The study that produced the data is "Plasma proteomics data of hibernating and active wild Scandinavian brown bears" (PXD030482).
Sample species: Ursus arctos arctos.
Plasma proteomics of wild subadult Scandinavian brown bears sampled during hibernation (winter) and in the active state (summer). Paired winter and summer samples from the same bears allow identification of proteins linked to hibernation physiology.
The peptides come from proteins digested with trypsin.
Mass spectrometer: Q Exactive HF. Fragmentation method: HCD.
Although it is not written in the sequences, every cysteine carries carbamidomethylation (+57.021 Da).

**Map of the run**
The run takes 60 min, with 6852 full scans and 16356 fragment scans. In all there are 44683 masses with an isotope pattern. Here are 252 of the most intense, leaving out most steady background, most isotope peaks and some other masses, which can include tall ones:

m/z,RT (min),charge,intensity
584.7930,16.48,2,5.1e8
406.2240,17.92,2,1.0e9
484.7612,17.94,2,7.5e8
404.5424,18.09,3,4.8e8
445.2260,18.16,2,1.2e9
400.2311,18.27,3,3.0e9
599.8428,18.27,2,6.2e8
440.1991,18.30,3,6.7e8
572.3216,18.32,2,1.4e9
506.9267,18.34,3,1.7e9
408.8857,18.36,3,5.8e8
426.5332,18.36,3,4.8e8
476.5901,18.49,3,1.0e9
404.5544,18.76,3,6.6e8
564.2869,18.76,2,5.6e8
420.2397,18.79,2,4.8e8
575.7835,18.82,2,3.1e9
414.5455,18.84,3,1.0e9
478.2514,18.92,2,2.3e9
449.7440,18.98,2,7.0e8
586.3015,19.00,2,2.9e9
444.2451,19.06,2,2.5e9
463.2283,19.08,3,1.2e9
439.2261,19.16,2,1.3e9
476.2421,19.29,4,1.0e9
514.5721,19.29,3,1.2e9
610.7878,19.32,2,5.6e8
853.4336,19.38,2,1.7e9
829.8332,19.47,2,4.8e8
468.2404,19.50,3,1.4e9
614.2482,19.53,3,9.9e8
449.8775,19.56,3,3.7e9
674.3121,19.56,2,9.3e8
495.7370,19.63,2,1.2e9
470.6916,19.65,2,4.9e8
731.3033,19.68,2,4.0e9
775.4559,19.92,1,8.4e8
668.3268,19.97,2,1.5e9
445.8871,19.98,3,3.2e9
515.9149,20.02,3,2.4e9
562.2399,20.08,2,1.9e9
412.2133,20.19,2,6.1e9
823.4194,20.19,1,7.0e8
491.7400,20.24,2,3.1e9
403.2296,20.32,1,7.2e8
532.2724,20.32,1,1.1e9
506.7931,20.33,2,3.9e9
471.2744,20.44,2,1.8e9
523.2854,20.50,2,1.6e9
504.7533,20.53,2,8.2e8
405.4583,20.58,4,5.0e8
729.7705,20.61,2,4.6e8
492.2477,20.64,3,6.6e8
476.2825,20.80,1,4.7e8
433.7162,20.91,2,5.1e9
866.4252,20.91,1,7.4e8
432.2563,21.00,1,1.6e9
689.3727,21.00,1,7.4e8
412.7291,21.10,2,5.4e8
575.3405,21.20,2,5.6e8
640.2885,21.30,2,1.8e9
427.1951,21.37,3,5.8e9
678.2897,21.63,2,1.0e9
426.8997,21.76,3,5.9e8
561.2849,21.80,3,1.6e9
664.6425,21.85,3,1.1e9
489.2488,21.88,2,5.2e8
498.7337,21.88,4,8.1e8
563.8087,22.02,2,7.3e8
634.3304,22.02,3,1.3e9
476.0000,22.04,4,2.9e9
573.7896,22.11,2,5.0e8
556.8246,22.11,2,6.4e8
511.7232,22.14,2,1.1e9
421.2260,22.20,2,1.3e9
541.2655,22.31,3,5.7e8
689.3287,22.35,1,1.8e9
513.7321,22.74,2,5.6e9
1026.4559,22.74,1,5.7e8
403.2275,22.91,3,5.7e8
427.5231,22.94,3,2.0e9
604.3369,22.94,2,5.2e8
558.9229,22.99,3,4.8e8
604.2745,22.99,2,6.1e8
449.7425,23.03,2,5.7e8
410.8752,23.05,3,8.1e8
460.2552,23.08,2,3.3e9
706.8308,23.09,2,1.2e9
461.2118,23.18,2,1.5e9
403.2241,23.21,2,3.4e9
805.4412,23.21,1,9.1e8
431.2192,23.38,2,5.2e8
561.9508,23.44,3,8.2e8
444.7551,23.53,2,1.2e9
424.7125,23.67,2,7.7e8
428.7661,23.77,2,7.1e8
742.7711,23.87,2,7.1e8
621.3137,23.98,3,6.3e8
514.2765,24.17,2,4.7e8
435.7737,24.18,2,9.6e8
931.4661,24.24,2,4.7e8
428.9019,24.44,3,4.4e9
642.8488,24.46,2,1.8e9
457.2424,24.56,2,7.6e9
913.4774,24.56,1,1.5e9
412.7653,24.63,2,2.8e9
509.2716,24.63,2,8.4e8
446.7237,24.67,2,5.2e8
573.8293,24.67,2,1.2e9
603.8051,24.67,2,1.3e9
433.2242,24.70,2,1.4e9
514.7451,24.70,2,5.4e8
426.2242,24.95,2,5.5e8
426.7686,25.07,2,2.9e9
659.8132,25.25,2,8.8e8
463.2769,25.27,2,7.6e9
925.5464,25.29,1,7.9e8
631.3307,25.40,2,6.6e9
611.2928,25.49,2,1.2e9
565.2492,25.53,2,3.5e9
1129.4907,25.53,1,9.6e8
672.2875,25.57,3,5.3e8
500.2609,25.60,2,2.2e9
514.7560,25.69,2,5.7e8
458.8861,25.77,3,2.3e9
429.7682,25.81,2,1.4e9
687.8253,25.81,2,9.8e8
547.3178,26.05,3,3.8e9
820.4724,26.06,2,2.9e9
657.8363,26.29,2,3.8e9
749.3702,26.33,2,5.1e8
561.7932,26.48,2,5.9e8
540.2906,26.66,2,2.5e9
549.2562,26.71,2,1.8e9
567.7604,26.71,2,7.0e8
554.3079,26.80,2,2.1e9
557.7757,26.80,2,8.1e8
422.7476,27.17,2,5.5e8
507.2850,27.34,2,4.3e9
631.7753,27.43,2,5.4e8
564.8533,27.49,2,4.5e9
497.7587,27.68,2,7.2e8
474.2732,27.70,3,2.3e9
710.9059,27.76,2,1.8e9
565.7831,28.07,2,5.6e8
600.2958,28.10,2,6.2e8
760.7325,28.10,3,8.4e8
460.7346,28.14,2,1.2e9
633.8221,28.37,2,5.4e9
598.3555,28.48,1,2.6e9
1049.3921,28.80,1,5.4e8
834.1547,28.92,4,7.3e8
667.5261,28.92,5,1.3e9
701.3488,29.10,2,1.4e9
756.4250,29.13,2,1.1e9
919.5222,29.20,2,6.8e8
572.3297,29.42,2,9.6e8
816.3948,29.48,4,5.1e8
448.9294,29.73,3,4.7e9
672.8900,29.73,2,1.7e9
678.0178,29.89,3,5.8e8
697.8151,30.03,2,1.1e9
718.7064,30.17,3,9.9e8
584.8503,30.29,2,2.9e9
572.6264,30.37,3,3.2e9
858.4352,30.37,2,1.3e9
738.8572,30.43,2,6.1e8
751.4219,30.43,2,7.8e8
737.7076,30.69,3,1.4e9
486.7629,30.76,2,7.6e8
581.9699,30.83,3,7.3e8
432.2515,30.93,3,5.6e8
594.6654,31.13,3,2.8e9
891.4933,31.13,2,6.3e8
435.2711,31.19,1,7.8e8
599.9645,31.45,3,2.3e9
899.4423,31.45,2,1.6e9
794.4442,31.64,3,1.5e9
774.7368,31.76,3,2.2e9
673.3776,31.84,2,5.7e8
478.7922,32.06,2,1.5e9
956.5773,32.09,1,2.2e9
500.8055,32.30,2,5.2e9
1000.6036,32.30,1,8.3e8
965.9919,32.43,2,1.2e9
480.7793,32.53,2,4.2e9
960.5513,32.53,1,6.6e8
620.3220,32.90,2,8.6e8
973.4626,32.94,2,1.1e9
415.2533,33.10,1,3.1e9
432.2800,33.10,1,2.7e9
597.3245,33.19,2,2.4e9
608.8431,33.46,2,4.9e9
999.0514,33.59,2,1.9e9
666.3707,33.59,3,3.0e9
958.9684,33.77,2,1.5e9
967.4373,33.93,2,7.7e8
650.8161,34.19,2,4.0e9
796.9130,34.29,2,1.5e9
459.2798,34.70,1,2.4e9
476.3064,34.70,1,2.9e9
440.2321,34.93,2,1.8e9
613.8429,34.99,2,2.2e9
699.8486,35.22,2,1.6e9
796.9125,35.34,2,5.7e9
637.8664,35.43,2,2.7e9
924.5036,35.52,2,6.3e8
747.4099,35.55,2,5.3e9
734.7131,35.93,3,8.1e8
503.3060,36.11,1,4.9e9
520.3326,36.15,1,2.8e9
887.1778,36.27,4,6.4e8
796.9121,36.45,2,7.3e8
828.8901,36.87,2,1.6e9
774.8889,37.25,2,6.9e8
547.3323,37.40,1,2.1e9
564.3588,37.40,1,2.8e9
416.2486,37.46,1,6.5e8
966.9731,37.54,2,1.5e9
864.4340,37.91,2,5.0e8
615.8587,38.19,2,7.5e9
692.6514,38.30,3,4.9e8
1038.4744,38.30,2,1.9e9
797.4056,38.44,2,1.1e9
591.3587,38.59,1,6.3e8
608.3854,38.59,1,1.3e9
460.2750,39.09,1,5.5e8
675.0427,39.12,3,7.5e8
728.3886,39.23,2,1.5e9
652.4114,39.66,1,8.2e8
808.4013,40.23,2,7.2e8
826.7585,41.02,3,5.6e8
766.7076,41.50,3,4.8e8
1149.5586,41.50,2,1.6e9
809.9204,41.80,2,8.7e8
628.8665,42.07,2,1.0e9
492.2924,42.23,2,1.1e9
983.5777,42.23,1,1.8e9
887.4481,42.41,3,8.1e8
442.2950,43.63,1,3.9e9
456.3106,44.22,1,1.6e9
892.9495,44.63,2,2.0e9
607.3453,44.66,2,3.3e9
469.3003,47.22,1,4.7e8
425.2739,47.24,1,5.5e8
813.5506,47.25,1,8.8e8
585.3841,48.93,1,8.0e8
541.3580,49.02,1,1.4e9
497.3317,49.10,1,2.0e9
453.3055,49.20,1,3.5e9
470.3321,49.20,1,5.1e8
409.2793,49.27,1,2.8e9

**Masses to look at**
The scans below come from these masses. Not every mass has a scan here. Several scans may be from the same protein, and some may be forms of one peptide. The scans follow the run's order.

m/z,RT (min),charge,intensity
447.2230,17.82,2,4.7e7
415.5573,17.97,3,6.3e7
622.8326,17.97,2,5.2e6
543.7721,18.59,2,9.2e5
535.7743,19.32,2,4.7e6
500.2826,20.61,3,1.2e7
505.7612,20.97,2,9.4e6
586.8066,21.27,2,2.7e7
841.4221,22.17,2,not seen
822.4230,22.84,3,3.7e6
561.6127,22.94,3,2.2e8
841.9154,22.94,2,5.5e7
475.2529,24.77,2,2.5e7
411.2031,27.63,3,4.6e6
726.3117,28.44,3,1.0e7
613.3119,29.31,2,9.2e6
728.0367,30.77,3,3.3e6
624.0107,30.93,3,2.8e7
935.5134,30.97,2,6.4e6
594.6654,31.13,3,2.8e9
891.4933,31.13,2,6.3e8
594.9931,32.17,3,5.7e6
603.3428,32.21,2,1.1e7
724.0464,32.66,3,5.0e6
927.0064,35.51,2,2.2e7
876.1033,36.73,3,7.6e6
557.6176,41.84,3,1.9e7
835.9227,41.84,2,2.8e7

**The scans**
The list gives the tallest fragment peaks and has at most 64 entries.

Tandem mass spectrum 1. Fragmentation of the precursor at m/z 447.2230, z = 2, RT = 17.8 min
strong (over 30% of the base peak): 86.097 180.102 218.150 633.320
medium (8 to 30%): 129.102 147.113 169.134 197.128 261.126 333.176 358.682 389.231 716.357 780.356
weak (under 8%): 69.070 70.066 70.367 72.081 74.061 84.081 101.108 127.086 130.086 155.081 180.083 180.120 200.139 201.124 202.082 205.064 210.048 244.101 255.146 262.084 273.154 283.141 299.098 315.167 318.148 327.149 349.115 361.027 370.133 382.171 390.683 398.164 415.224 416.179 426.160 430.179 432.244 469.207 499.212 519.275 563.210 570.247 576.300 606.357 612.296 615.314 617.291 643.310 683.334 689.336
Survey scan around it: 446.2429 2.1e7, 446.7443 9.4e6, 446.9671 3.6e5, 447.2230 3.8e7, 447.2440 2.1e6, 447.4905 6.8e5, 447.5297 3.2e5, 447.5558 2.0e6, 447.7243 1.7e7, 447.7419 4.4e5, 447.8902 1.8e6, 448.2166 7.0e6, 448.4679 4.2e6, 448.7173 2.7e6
Annotation:
ion	m/z
immonium L/I	86.097
y2	218.150
y7	633.320
y1-H2O	129.102
y8-CH4SO++	358.682
y1	147.113
y8-CH4SO	716.357
y3	333.176
y8	780.356
b2	261.126
b2-CH4SO	197.128
precursor-CH4SO++	415.224
immonium K-NH3	84.081
y1-NH3	130.086
y2-H2O	200.139
b7-CH4SO	612.296
y6	576.300
immonium V	72.081
y8++	390.683
y5	519.275
M[Oxidation]G internal	205.064
y4	432.244
y8-NH3++	382.171
y7-H2O	615.314
y2-NH3	201.124
GGS internal	202.082
M[Oxidation]GG internal	262.084
immonium K	101.108
b3	318.148
M[Oxidation]GGS internal	349.115
b8-CH4SO	683.334
y3-H2O	315.167
Sequence: IM[Oxidation]GGSVDAK
Confidence in the match: confident
Runners-up: -

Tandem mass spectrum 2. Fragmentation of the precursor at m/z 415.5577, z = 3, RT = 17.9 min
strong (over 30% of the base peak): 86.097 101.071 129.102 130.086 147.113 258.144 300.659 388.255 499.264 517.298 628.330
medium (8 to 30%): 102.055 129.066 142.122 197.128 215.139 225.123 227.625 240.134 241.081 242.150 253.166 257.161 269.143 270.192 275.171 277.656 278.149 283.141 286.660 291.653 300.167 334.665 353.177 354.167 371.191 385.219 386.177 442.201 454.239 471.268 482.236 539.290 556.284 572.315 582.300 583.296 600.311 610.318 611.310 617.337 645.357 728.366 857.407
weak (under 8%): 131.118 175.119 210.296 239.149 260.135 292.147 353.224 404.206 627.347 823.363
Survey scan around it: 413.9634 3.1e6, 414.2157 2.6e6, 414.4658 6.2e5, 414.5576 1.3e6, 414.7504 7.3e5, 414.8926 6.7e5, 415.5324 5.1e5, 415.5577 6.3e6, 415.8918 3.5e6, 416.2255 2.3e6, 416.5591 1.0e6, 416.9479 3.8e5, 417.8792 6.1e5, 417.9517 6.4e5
Annotation:
ion	m/z
b4	499.264
immonium L/I	86.097
y1-H2O	129.102
y4	517.298
immonium Q	101.071
y2-NH3	258.144
y5-NH3	628.330
y1	147.113
b5++	300.659
y3	388.255
y1-NH3	130.086
b5	600.311
b2-NH3	253.166
y2-H2O	257.161
y2	275.171
b5-H2O	582.300
b3	385.219
LQ internal	242.150
a5	572.315
b5-H2O++	291.653
immonium E	102.055
y5	645.357
b4-NH3	482.236
b7	857.407
a4	471.268
b2	270.192
QEL internal	371.191
b6	728.366
RDN internal	386.177
b5-NH3++	292.147
y5-H2O	627.347
Sequence: LRDNTQELQK
Confidence in the match: confident
Runners-up: -

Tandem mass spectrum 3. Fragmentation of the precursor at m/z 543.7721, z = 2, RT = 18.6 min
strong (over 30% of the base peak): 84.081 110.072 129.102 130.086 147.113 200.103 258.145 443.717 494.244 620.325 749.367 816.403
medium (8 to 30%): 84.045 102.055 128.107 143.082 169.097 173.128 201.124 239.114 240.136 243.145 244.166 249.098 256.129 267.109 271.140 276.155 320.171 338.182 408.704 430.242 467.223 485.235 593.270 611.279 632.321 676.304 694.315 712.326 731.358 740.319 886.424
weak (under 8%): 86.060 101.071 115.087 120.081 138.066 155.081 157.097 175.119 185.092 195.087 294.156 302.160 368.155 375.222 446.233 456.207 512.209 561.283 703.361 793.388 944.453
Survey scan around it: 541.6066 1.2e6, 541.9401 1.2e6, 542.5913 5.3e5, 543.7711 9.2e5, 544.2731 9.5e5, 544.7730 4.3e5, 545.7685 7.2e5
Annotation:
ion	m/z
y8	816.403
b3	200.103
a4	243.145
y4	430.242
y8++	408.704
b2	143.082
y6	632.321
b4	271.140
a2	115.087
y10	944.453
y7	703.361
y1	175.119
y5	561.283
Sequence: AAGAP[Oxidation]AAMPASR
Confidence in the match: probable
Runners-up: -

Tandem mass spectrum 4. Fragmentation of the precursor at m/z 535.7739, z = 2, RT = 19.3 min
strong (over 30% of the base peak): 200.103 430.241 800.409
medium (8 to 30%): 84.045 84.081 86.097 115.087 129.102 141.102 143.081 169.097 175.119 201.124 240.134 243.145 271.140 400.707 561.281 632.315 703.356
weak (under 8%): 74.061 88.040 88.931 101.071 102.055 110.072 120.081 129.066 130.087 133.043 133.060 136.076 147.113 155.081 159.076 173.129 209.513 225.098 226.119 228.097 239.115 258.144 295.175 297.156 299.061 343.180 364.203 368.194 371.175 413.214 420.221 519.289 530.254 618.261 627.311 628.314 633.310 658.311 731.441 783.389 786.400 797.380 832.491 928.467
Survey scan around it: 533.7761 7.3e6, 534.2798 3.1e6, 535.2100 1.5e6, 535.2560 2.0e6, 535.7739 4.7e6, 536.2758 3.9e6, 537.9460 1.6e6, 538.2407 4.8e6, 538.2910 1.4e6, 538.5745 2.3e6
Compared with scan 3, this peptide measures about 16.00 Da lighter. The peaks in common include that scan's b2, b3, b4, y1, y4, y5, y6 and y7. Shifted by that mass, divided by the ion's charge: scan 3's y8 to 800.409, y8++ to 400.707, y10 to 928.467.
Annotation:
ion	m/z
y8	800.409
b3	200.103
y4	430.241
y8++	400.707
y6	632.315
a4	243.145
AP internal	169.097
y7	703.356
APA internal	240.134
b2	143.081
y1	175.119
AP-CO internal	141.102
y5	561.281
b4	271.140
a2	115.087
y4-NH3	413.214
GAP internal	226.119
y10	928.467
AG-CO internal	101.071
PAAM internal	371.175
AG internal	129.066
y7-H2O++	343.180
AS internal	159.076
y8-NH3	783.389
AGAP internal	297.156
b5	368.194
Sequence: AAGAPAAMPASR
Confidence in the match: confident
Runners-up: -

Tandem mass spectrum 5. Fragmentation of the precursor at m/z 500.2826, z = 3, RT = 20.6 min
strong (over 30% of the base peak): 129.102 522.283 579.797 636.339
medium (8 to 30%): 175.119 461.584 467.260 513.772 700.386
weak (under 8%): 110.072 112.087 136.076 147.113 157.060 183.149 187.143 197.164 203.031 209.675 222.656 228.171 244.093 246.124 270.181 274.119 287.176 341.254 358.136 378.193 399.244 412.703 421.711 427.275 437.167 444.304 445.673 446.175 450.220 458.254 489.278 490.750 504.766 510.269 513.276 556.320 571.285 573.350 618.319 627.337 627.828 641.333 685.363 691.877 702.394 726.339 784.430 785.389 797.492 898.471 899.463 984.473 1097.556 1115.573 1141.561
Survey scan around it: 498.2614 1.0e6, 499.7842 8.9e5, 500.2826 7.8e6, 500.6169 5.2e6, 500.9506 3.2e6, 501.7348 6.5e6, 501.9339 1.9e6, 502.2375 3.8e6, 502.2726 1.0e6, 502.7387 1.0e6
Annotation:
ion	m/z
y10++	636.339
y9++	579.797
y8++	522.283
y11++	700.386
y11+++	467.260
y1	175.119
y8-NH3++	513.772
b2	228.171
y5-NH3	685.363
y8-H2O++	513.276
y3++	222.656
y9-NH3++	571.285
y7++	458.254
y10-NH3++	627.828
y3	444.304
b3	341.254
y4-NH3	556.320
y7-NH3	898.471
y6-NH3	784.430
y11-NH3++	691.877
immonium R-NH3	112.087
y4	573.350
y5	702.394
y10-H2O++	627.337
y9-NH3	1141.561
DQ internal	244.093
DQN internal	358.136
y3-NH3	427.275
y4++	287.176
Sequence: VKIDQNVEELRR
Confidence in the match: confident
Runners-up: -

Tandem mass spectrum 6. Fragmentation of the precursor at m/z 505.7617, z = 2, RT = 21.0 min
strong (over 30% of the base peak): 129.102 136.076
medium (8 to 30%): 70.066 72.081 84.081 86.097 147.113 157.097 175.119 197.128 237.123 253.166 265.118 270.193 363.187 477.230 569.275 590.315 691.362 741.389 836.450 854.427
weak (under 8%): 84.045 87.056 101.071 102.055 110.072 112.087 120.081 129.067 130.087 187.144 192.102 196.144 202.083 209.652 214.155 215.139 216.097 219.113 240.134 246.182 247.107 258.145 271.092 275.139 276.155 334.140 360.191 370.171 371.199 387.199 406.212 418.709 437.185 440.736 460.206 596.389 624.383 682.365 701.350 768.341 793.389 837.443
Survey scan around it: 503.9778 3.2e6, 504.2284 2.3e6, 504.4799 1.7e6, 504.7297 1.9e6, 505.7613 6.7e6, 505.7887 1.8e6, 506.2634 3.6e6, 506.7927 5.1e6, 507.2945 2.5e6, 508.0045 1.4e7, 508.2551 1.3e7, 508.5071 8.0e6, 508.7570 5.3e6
Annotation:
ion	m/z
a2	129.102
immonium Y	136.076
y6	691.362
immonium V	72.081
y5	590.315
y7	854.427
immonium L/I	86.097
b2	157.097
y4	477.230
y3	363.187
y1	147.113
YT-CO internal	237.123
TL-H2O internal	197.128
YT internal	265.118
immonium K-NH3	84.081
y1-NH3	130.087
y2-H2O	258.145
y2	276.155
y4-NH3	460.206
NS internal	202.083
TL-CO internal	187.144
YT-H2O internal	247.107
immonium E-H2O	84.045
TL internal	215.139
y7-H2O++	418.709
immonium E	102.055
immonium N	87.056
Sequence: GVYTLNSEK
Confidence in the match: confident
Runners-up: -

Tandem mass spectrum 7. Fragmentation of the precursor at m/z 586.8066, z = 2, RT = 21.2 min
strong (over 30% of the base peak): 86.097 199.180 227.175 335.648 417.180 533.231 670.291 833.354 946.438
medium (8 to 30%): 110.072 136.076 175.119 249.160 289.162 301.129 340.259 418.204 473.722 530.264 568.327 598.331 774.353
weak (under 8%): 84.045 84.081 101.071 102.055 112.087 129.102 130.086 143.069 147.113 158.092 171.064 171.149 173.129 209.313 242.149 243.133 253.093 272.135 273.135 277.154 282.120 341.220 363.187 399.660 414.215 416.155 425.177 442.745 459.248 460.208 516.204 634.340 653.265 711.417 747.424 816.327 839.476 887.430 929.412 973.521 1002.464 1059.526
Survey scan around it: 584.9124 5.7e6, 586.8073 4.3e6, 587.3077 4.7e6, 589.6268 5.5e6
Annotation:
ion	m/z
immonium L/I	86.097
y6	833.354
b2	227.175
a2	199.180
y5	670.291
y7	946.438
y5++	335.648
y4	533.231
y6++	417.180
immonium H	110.072
y3	418.204
y7++	473.722
y2	289.162
y1	175.119
y8++	530.264
immonium Y	136.076
YH internal	301.129
IY-CO internal	249.160
b3	340.259
y6-NH3	816.327
HD internal	253.093
y8	1059.526
IYH internal	414.215
y5-NH3	653.265
y2-NH3	272.135
YHD internal	416.155
y7-NH3	929.412
immonium R-NH3	112.087
immonium E-H2O	84.045
YH-CO internal	273.135
IY internal	277.154
y4-NH3	516.204
y1-NH3	158.092
immonium E	102.055
Sequence: LLIYHDENR
Confidence in the match: likely
Runners-up: -

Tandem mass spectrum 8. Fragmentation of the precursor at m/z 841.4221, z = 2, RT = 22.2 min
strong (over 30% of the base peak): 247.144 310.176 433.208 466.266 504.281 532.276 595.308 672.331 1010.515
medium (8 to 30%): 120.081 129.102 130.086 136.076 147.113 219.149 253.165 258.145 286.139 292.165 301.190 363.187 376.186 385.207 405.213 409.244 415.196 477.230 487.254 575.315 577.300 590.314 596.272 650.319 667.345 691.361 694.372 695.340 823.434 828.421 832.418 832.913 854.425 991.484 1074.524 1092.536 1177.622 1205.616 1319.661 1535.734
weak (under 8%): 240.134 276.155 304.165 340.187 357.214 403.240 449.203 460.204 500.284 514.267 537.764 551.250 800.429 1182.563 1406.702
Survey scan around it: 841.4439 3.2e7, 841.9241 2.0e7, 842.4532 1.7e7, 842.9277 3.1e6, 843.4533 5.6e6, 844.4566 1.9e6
Compared with scan 6, this peptide measures about 671.32 Da heavier. Recurring here: that scan's y1, y2, y3, y4, y5, y6 and y7. Moved by the same mass: scan 6's b2 to 828.421 (b8 here).
Annotation:
ion	m/z
b6	672.331
y9	1010.515
y1	147.113
y1-H2O	129.102
precursor-NH3++	832.913
y3	363.187
y4	477.230
y2-H2O	258.145
b8	828.421
b9	991.484
immonium Y	136.076
b11	1205.616
b13-NH3++	695.340
b10	1092.536
b12	1319.661
precursor-H2O++	832.418
y1-NH3	130.086
b10-H2O	1074.524
b14	1535.734
y6	691.361
a11	1177.622
y5	590.314
b2-NH3	253.165
y7	854.425
b4	500.284
b10-H2O++	537.764
a8	800.429
y4-NH3	460.204
y2	276.155
y11	1182.563
b13	1406.702
Sequence: LRTEGDGVYTLNSEK
Confidence in the match: confident
Runners-up: -

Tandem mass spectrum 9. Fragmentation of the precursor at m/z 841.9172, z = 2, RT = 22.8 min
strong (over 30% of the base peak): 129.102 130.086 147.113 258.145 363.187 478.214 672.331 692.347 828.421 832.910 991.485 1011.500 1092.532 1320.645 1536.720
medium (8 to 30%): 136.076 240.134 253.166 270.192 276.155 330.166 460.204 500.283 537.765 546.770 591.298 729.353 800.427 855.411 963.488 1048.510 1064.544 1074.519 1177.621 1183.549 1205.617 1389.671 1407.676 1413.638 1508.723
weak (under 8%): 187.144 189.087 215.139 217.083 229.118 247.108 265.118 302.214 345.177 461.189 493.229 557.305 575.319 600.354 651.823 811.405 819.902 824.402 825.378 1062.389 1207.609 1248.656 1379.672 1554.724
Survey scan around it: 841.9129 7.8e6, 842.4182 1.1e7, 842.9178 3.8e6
Against scan 8, the neutral mass is about 0.99 Da heavier. Shared peaks include scan 8's b6, b8, b9, b10, b11, y1, y2 and y3. Moved by the same mass: scan 8's b12 to 1320.645, b13 to 1407.676, b14 to 1536.720, y4 to 478.214, y5 to 591.298.
Annotation:
ion	m/z
b6	672.331
y3	363.187
b12	1320.645
b8	828.421
y1	147.113
b9	991.485
y4	478.214
y1-H2O	129.102
y1-NH3	130.086
y9	1011.500
precursor-H2O++	832.910
b14	1536.720
y6	692.347
b10	1092.532
y2-H2O	258.145
y5	591.298
b11	1205.617
y7	855.411
immonium Y	136.076
b2-NH3	253.166
a11	1177.621
b4	500.283
b10-H2O	1074.519
y2	276.155
a8	800.427
a9	963.488
b13	1407.676
a14	1508.723
b7	729.353
b10-H2O++	537.765
y11	1183.549
b10++	546.770
a10	1064.544
b2	270.192
y4-H2O	460.204
y13	1413.638
TLN[Deamidated] internal	330.166
b13-H2O	1389.671
YTLN[Deamidated] internal	493.229
y3-H2O	345.177
YT-H2O internal	247.108
YT internal	265.118
TL internal	215.139
SE internal	217.083
TL-CO internal	187.144
a13	1379.672
SE-CO internal	189.087
b12-H2O++	651.823
y4-NH3	461.189
LN[Deamidated] internal	229.118
b5	557.305
Sequence: LRTEGDGVYTLN[Deamidated]SEK
Confidence in the match: confident
Runners-up: -

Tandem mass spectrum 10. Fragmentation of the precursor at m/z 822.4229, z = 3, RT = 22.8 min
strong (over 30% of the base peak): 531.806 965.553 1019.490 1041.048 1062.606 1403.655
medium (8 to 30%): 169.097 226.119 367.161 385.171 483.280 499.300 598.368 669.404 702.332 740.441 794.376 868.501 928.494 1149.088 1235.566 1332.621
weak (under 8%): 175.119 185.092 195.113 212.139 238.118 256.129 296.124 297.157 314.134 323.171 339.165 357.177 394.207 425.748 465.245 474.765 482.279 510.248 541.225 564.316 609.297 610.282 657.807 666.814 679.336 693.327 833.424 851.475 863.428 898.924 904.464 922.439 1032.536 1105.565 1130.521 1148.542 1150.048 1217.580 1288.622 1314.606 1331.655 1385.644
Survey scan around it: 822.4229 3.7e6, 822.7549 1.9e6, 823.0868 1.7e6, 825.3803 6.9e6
Annotation:
ion	m/z
y10	1062.606
y10++	531.806
b13	1403.655
y19++	1041.048
y9	965.553
y7	740.441
y4	499.300
y21++	1149.088
y6	669.404
y9++	483.280
b4	385.171
y8	868.501
b13++	702.332
PQ internal	226.119
y17++	928.494
b2	169.097
b4-H2O	367.161
y5	598.368
b3	256.129
PSE internal	314.134
b11	1217.580
PSE-H2O internal	296.124
b13-H2O	1385.644
y8-NH3	851.475
b3-H2O	238.118
a4	357.177
PS internal	185.092
b12	1288.622
PQP internal	323.171
y1	175.119
PPQAAV internal	564.316
PPQAA internal	465.245
b6	610.282
PPQA internal	394.207
y20++	1105.565
b13-H2O++	693.327
PP internal	195.113
y9-NH3++	474.765
PQA internal	297.157
b11++	609.297
y19-NH3++	1032.536
PQEAD internal	541.225
b17++	898.924
Sequence: APSEPQPRPQEADPPQAAVPQVR
Confidence in the match: confident
Runners-up: -

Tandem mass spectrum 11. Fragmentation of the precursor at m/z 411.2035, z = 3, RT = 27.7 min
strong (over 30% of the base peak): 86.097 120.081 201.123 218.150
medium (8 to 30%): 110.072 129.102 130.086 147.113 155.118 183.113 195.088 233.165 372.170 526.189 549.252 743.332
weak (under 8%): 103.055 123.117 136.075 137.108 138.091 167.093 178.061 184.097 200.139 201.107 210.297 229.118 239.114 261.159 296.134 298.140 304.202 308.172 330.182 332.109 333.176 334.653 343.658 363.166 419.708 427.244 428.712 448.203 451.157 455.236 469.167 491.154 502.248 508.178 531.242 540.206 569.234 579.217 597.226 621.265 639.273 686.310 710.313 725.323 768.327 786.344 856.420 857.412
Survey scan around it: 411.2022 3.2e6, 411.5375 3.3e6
Annotation:
ion	m/z
a2	201.123
immonium L/I	86.097
immonium F	120.081
y2	218.150
LF-CO internal	233.165
y1-H2O	129.102
y7	743.332
y1	147.113
y5	549.252
immonium H	110.072
GH internal	195.088
y1-NH3	130.086
y7++	372.170
b2	229.118
HTDD internal	469.167
y6++	343.658
y8++	428.712
y3++	167.093
LF internal	261.159
y2-H2O	200.139
y3	333.176
y7-H2O	725.323
y4	448.203
y6	686.310
y8	856.420
GHT internal	296.134
LGH internal	308.172
y7-H2O++	363.166
y6-H2O++	334.653
TDD internal	332.109
y9++	502.248
HT internal	239.114
y5-H2O	531.242
y8-H2O++	419.708
Sequence: N[Deamidated]LFLGHTDDAK
Confidence in the match: confident
Runners-up: -

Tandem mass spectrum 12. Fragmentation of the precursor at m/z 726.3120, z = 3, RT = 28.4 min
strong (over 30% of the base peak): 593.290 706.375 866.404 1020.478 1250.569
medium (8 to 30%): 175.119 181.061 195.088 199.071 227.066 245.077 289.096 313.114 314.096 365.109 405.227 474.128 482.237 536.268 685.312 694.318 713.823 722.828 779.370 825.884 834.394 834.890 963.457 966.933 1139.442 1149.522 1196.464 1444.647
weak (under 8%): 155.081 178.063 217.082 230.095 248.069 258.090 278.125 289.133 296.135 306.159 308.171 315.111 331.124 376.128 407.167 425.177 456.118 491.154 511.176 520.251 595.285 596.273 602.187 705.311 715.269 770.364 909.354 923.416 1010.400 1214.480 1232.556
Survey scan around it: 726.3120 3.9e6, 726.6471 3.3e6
Annotation:
ion	m/z
y5	593.290
y9	1020.478
y6	706.375
y11	1250.569
y7	866.404
y8	963.457
y10	1149.522
GH internal	195.088
y15-NH3++	834.890
b2-H2O	227.066
b11-H2O	1196.464
y4	536.268
y1	175.119
y8++	482.237
y3	405.227
b2	245.077
y13-H2O++	713.823
y17++	966.933
y12-H2O++	685.312
b3-H2O	314.096
y15-H2O++	834.394
b10-H2O	1139.442
y12++	694.318
y14++	779.370
y13++	722.828
b4-H2O	474.128
CQ internal	289.096
y13	1444.647
y2	306.159
GHT internal	296.135
a2	217.082
b5-H2O	602.187
GHTE internal	425.177
GPC internal	315.111
SC internal	248.069
y14-H2O++	770.364
SCQ internal	376.128
b6-H2O	715.269
PC internal	258.090
y2-NH3	289.133
b11	1214.480
DSCQ internal	491.154
b8-H2O	909.354
y16++	923.416
LGH internal	308.171
GP internal	155.081
b9-H2O	1010.400
y11-H2O	1232.556
GHT-H2O internal	278.125
PC-CO internal	230.095
Sequence: EDSCQLGHTEGPCLGMVMR
Confidence in the match: likely
Runners-up: -

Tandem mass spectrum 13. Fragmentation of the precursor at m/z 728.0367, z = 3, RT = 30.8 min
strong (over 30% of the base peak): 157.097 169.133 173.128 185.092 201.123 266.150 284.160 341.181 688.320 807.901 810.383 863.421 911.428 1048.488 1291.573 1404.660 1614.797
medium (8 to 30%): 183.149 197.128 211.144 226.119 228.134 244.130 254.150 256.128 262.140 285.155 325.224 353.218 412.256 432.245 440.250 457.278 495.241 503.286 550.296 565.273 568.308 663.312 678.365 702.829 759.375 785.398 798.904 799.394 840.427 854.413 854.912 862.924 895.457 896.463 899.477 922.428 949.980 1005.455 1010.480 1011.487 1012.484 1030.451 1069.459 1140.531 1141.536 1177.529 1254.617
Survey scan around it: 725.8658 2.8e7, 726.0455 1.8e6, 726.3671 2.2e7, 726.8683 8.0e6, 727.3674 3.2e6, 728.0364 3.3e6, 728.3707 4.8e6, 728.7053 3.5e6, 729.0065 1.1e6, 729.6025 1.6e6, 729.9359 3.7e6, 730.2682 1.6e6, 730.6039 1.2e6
Annotation:
ion	m/z
a2	157.097
y14++	807.901
b2	185.092
y15-NH3++	863.421
b4	341.181
y14	1614.797
y8	911.428
y9	1048.488
y11	1291.573
PV-CO internal	169.133
b3	284.160
y12	1404.660
y7	810.383
b3-H2O	266.150
y15-H2O++	862.924
PI-CO internal	183.149
b5	440.250
PI internal	211.144
a5	412.256
y2	262.140
y14-NH3++	799.394
GVQ internal	285.155
y6	663.312
y4	432.245
PV internal	197.128
y12++	702.829
y10	1177.529
b6	568.308
PVG internal	254.150
y2-H2O	244.130
PVGV internal	353.218
y17++	949.980
VQ internal	228.134
y5	503.286
b6-H2O	550.296
y13++	759.375
QP internal	226.119
Sequence: SPVGVQPILNEHTFCAGLS[Formyl]K
Confidence in the match: probable
Runners-up: -

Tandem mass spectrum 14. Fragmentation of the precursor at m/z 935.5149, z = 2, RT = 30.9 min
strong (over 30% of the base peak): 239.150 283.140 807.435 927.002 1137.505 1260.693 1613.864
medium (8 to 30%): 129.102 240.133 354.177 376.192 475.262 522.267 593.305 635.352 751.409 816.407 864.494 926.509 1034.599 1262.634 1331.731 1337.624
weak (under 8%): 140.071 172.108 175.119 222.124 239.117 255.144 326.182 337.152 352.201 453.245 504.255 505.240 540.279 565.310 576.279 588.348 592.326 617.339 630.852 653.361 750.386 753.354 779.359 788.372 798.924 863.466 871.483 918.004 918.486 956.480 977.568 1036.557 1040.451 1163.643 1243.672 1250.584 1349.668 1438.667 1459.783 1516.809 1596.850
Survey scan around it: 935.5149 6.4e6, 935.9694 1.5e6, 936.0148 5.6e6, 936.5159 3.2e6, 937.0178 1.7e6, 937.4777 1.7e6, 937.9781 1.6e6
Annotation:
ion	m/z
y11	1260.693
y15	1613.864
precursor-NH3++	927.002
b2-H2O	239.150
y15++	807.435
PGQ internal	283.140
y12	1331.731
precursor-H2O++	926.509
PGQA internal	354.177
b2-NH3	240.133
y9	1034.599
y6	751.409
y4	475.262
y3	376.192
y7	864.494
b5-NH3	522.267
b6-NH3	593.305
y14	1516.809
y1	175.119
y16++	871.483
y5	588.348
y15-NH3++	798.924
y10	1163.643
y11++	630.852
y15-NH3	1596.850
y11-NH3	1243.672
y13	1459.783
y8	977.568
Sequence: QKPGQAPEGLIYLVSNR
Confidence in the match: confident
Runners-up: -

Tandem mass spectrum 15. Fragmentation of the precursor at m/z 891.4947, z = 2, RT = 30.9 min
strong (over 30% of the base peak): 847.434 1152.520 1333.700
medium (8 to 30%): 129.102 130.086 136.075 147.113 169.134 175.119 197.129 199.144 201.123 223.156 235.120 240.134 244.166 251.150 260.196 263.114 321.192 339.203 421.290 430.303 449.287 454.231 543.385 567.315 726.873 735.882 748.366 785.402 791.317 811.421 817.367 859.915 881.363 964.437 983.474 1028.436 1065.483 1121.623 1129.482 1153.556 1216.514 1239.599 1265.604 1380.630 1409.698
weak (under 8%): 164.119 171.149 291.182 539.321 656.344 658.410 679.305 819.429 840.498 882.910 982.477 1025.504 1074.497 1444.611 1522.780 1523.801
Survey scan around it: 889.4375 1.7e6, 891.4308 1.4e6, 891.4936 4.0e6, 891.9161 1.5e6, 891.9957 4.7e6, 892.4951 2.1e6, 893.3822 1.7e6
Annotation:
ion	m/z
y12	1333.700
a4	421.290
y1-H2O	129.102
b4	449.287
y5	543.385
y1	147.113
b11	1239.599
b2	199.144
y10	1121.623
y4	430.303
y2	260.196
b13	1409.698
immonium Y	136.075
y1-NH3	130.086
y13++	735.882
y13-H2O++	726.873
y6	658.410
b9	1025.504
a2	171.149
b14	1522.780
Sequence: VVLHPDYSNVDIGLIK
Confidence in the match: confident
Runners-up: -

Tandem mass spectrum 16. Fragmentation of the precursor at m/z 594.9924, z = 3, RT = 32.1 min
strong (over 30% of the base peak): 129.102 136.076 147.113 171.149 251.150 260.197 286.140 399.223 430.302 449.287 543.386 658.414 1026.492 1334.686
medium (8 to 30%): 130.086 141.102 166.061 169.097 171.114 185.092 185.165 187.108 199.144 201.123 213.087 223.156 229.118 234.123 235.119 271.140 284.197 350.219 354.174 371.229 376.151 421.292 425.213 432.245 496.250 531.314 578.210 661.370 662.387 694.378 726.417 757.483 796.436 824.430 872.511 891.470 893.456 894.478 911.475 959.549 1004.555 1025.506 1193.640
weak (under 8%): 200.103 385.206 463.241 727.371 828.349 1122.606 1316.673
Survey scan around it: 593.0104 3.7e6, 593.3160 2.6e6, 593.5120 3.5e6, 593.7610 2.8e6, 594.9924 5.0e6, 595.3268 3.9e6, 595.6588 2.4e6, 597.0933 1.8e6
Relative to scan 15, the neutral mass is about 0.98 Da heavier. Shared peaks include scan 15's b2, b4, y1, y2, y4, y5 and y6. Shifted by that mass: scan 15's b9 to 1026.492, y10 to 1122.606, y12 to 1334.686.
Annotation:
ion	m/z
y6	658.414
a2	171.149
LH internal	251.150
y5	543.386
y1-H2O	129.102
y4	430.302
b4	449.287
DIG internal	286.140
immonium Y	136.076
y2	260.197
DIGL internal	399.223
y1	147.113
b9	1026.492
y12	1334.686
y7	757.483
b6	661.370
y8	872.511
VLH internal	350.219
b2	199.144
a4	421.292
b7	824.430
LH-CO internal	223.156
DI-CO internal	201.123
y1-NH3	130.086
IGL internal	284.197
PD internal	213.087
DI internal	229.118
PDYSN[Deamidated] internal	578.210
a7	796.436
b8-H2O	893.456
y9	959.549
PDY internal	376.151
PD-CO internal	185.092
IG internal	171.114
HP internal	235.119
y12-H2O	1316.673
VDIG internal	385.206
y10	1122.606
y13-H2O++	727.371
Sequence: VVLHPDYSN[Deamidated]VDIGLIK
Confidence in the match: confident
Runners-up: -

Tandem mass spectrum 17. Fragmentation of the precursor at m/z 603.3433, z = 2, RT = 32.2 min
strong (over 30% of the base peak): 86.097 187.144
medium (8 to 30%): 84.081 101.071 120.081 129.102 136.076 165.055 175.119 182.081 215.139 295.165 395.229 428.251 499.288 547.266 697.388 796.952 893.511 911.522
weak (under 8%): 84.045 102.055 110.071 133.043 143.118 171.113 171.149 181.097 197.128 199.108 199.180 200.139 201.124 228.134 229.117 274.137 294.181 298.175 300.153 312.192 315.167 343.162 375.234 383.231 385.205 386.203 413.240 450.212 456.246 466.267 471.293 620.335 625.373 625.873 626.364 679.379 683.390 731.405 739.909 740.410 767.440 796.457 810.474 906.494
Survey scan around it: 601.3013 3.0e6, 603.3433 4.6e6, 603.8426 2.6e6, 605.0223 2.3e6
Annotation:
ion	m/z
immonium L/I	86.097
TL-CO internal	187.144
y1	182.081
immonium Y	136.076
immonium K-NH3	84.081
TL internal	215.139
b9-H2O	893.511
b5	499.288
y2	295.165
b7	697.388
b4	428.251
b9	911.522
b8	810.474
b2	200.139
b3	315.167
PTLT internal	413.240
PTL-H2O internal	294.181
PT internal	199.108
b7-H2O	679.379
TL-H2O internal	197.128
PT-H2O internal	181.097
DI-CO internal	201.124
PT-CO internal	171.113
PTL internal	312.192
a5	471.293
DI internal	229.117
DIA internal	300.153
IAPT internal	383.231
Sequence: AKDIAPTLTLY
Confidence in the match: confident
Runners-up: -

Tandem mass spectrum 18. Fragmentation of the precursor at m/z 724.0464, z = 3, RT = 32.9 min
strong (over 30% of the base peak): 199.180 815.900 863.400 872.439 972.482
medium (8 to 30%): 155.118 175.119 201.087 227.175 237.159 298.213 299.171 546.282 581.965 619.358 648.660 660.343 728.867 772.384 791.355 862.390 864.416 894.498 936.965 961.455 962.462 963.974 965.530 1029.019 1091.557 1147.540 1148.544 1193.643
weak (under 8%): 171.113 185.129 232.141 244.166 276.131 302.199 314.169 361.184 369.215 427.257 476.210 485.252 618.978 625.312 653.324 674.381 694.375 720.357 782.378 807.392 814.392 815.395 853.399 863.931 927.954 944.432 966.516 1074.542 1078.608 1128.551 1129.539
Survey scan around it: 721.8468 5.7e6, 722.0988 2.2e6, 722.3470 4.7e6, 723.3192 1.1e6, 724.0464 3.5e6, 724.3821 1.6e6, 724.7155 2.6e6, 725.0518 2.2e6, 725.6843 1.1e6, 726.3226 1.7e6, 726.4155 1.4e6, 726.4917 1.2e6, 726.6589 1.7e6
Annotation:
ion	m/z
y16++	972.482
y13++	815.900
a2	199.180
y14++	872.439
b2	227.175
y15++	936.965
y12++	772.384
y8	1091.557
y1	175.119
y17++	1029.019
y16-NH3++	963.974
y11++	728.867
y16+++	648.660
y8++	546.282
b3	298.213
AE internal	201.087
y10++	660.343
y13-NH3++	807.392
LAE internal	314.169
y15-H2O++	927.954
b4	427.257
y8-NH3	1074.542
y14-NH3++	863.931
LA internal	185.129
y11-NH3++	720.357
Sequence: LLAELSSHLDQQVEEFRR
Confidence in the match: confident
Runners-up: -

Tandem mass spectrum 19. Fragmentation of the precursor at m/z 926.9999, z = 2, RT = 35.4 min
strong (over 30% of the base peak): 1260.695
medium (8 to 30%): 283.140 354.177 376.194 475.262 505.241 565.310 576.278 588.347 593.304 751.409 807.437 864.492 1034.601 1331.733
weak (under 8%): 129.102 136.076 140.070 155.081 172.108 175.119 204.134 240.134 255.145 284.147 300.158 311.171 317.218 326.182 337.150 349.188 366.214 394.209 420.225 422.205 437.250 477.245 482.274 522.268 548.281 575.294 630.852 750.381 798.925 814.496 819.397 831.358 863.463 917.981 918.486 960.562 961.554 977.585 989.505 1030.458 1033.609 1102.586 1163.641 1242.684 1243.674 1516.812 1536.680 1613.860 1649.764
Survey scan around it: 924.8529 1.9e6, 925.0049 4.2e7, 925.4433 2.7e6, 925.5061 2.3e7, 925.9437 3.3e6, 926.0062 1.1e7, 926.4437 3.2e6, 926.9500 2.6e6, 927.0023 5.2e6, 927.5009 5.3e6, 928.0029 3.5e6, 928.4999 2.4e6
Relative to scan 14, the neutral mass is about 17.03 Da lighter. Recurring here: that scan's y9, y10, y11, y11++, y12, y14, y15 and y15++.
Annotation:
ion	m/z
y11	1260.695
PGQ internal	283.140
y12	1331.733
PGQA internal	354.177
y15++	807.437
y9	1034.601
b6	593.304
y6	751.409
y3	376.194
b6-NH3	576.278
b5-NH3	505.241
y7	864.492
y4	475.262
a6	565.310
y5	588.347
precursor-NH3++	918.486
y1	175.119
y15-NH3++	798.925
y10	1163.641
b2	240.134
b5	522.268
y14	1516.812
y11-NH3	1243.674
y8	977.585
immonium Y	136.076
y11-H2O	1242.684
b4	394.209
b11	1102.586
y11++	630.852
b10	989.505
a4	366.214
b6-H2O	575.294
b8	819.397
y15	1613.860
PG internal	155.081
Sequence: [Gln->pyro-Glu]-QKPGQAPEGLIYLVSNR
Confidence in the match: confident
Runners-up: -

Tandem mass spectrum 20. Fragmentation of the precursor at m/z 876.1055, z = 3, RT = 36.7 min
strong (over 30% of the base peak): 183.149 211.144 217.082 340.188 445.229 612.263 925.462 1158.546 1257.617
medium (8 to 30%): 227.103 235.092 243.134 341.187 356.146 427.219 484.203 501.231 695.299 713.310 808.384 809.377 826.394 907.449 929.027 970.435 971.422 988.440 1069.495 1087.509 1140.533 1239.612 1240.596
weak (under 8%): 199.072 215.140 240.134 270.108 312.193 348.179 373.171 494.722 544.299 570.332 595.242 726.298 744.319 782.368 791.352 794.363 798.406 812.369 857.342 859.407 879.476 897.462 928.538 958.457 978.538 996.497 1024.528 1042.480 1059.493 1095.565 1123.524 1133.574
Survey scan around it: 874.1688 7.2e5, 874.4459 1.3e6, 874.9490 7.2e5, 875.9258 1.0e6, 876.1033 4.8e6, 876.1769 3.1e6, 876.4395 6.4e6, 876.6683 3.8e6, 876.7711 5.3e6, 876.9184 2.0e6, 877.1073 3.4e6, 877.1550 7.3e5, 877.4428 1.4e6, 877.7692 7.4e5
Annotation:
ion	m/z
y4	445.229
PL-CO internal	183.149
PL internal	211.144
PLE internal	340.188
y2-H2O	217.082
b11	1257.617
b5-NH3	612.263
b10	1158.546
b8	988.440
b4-NH3	484.203
b9	1087.509
PEE internal	356.146
PEEQQT internal	713.310
y2	235.092
LE internal	243.134
PE internal	227.103
b8-H2O	970.435
b4	501.231
b10-H2O	1140.533
y4-H2O	427.219
b11-NH3	1240.596
b11-H2O	1239.612
b9-H2O	1069.495
b8-NH3	971.422
b7-H2O	857.342
y5	544.299
b6	744.319
TL internal	215.140
y3	348.179
b2-H2O	240.134
b8++	494.722
Sequence: EKENQDMLVAVPEEQQTLVPLES
Confidence in the match: probable
Runners-up: -

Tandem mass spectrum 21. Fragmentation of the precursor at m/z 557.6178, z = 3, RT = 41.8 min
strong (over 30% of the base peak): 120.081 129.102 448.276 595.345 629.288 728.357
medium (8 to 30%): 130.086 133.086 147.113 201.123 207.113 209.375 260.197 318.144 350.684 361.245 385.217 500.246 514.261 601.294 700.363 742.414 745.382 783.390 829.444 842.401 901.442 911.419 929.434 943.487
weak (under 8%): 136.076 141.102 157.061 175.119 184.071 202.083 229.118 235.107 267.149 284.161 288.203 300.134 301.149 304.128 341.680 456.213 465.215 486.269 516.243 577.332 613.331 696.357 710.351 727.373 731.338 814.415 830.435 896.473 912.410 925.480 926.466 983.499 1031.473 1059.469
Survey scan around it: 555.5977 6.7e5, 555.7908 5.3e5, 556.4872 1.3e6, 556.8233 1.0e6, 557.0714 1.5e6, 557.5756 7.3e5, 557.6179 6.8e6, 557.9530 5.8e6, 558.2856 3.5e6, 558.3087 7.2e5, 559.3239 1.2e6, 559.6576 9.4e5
Annotation:
ion	m/z
b5	629.288
immonium F	120.081
y5	595.345
b6	728.357
y4	448.276
y1-H2O	129.102
y7	829.444
y6	742.414
a5	601.294
b7	842.401
y1	147.113
a2	201.123
y2	260.197
SF-CO internal	207.113
y3	361.245
b4	500.246
LRDE internal	514.261
y1-NH3	130.086
b8-H2O	911.419
b8	929.434
a6	700.363
y8	943.487
a8	901.442
b3	385.217
NS internal	202.083
SF internal	235.107
b8-NH3	912.410
y5-H2O	577.332
y8-NH3	926.466
b8++	465.215
b2	229.118
VNS internal	301.149
b9-NH3	1059.469
b6-H2O	710.351
b8-H2O++	456.213
NS-H2O internal	184.071
y8-H2O	925.480
Sequence: DLRDEVNSFFSTLK
Confidence in the match: confident
Runners-up: -

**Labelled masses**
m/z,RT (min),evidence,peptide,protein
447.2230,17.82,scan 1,IM[Oxidation]GGSVDAK,Haptoglobin (A0A452S2W8)
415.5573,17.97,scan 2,LRDNTQELQK,APOA4
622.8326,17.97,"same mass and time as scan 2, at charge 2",LRDNTQELQK,APOA4
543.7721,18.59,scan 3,AAGAP[Oxidation]AAMPASR,GOLM1
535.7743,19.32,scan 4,AAGAPAAMPASR,GOLM1
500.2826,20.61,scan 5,VKIDQNVEELRR,APOA4
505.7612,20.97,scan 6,GVYTLNSEK,Haptoglobin (A0A452S2W8)
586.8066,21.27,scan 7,LLIYHDENR (uncertain),-
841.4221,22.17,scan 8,LRTEGDGVYTLNSEK,Haptoglobin (A0A452S2W8)
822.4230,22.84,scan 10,APSEPQPRPQEADPPQAAVPQVR,GOLM1
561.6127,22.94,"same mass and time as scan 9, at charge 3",LRTEGDGVYTLN[Deamidated]SEK,Haptoglobin (A0A452S2W8)
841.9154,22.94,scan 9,LRTEGDGVYTLN[Deamidated]SEK,Haptoglobin (A0A452S2W8)
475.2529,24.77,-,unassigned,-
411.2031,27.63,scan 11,N[Deamidated]LFLGHTDDAK,Haptoglobin (A0A452S2W8)
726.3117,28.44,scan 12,EDSCQLGHTEGPCLGMVMR (uncertain),-
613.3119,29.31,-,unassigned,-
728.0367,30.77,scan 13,SPVGVQPILNEHTFCAGLS[Formyl]K,Haptoglobin (A0A452S2W8)
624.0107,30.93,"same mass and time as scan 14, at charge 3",QKPGQAPEGLIYLVSNR,Ig-like domain-containing protein (A0A452TSE4)
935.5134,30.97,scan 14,QKPGQAPEGLIYLVSNR,Ig-like domain-containing protein (A0A452TSE4)
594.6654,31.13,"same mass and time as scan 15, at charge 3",VVLHPDYSNVDIGLIK,Haptoglobin (A0A452S2W8)
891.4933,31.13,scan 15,VVLHPDYSNVDIGLIK,Haptoglobin (A0A452S2W8)
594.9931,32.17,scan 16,VVLHPDYSN[Deamidated]VDIGLIK,Haptoglobin (A0A452S2W8)
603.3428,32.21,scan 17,AKDIAPTLTLY,Haptoglobin (A0A452S2W8)
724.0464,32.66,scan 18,LLAELSSHLDQQVEEFRR,APOA4
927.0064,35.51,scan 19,[Gln->pyro-Glu]-QKPGQAPEGLIYLVSNR,Ig-like domain-containing protein (A0A452TSE4)
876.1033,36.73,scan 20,EKENQDMLVAVPEEQQTLVPLES,APOA4
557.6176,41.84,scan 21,DLRDEVNSFFSTLK,APOA4
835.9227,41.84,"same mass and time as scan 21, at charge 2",DLRDEVNSFFSTLK,APOA4

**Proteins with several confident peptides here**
- Scans 1, 6, 8, 9, 11, 13, 15, 16 and 17: 7 peptides of Haptoglobin (A0A452S2W8, Ursus americanus). These scans cover residues 57-71, 102-110, 143-164, 176-191 and 266-285 of its 346 residues.
- Scans 2, 5, 18, 20 and 21: 5 peptides of Apolipoprotein A-IV (APOA4, A0A8M1FT95, Ursus maritimus). These scans cover residues 210-221, 278-305 and 346-382 of its 382 residues.
- Scans 3, 4 and 10: 2 peptides of Golgi membrane protein 1 isoform X1 (GOLM1, A0A8M1F238, Ursus maritimus). These scans cover residues 202-224 and 296-307 of its 399 residues.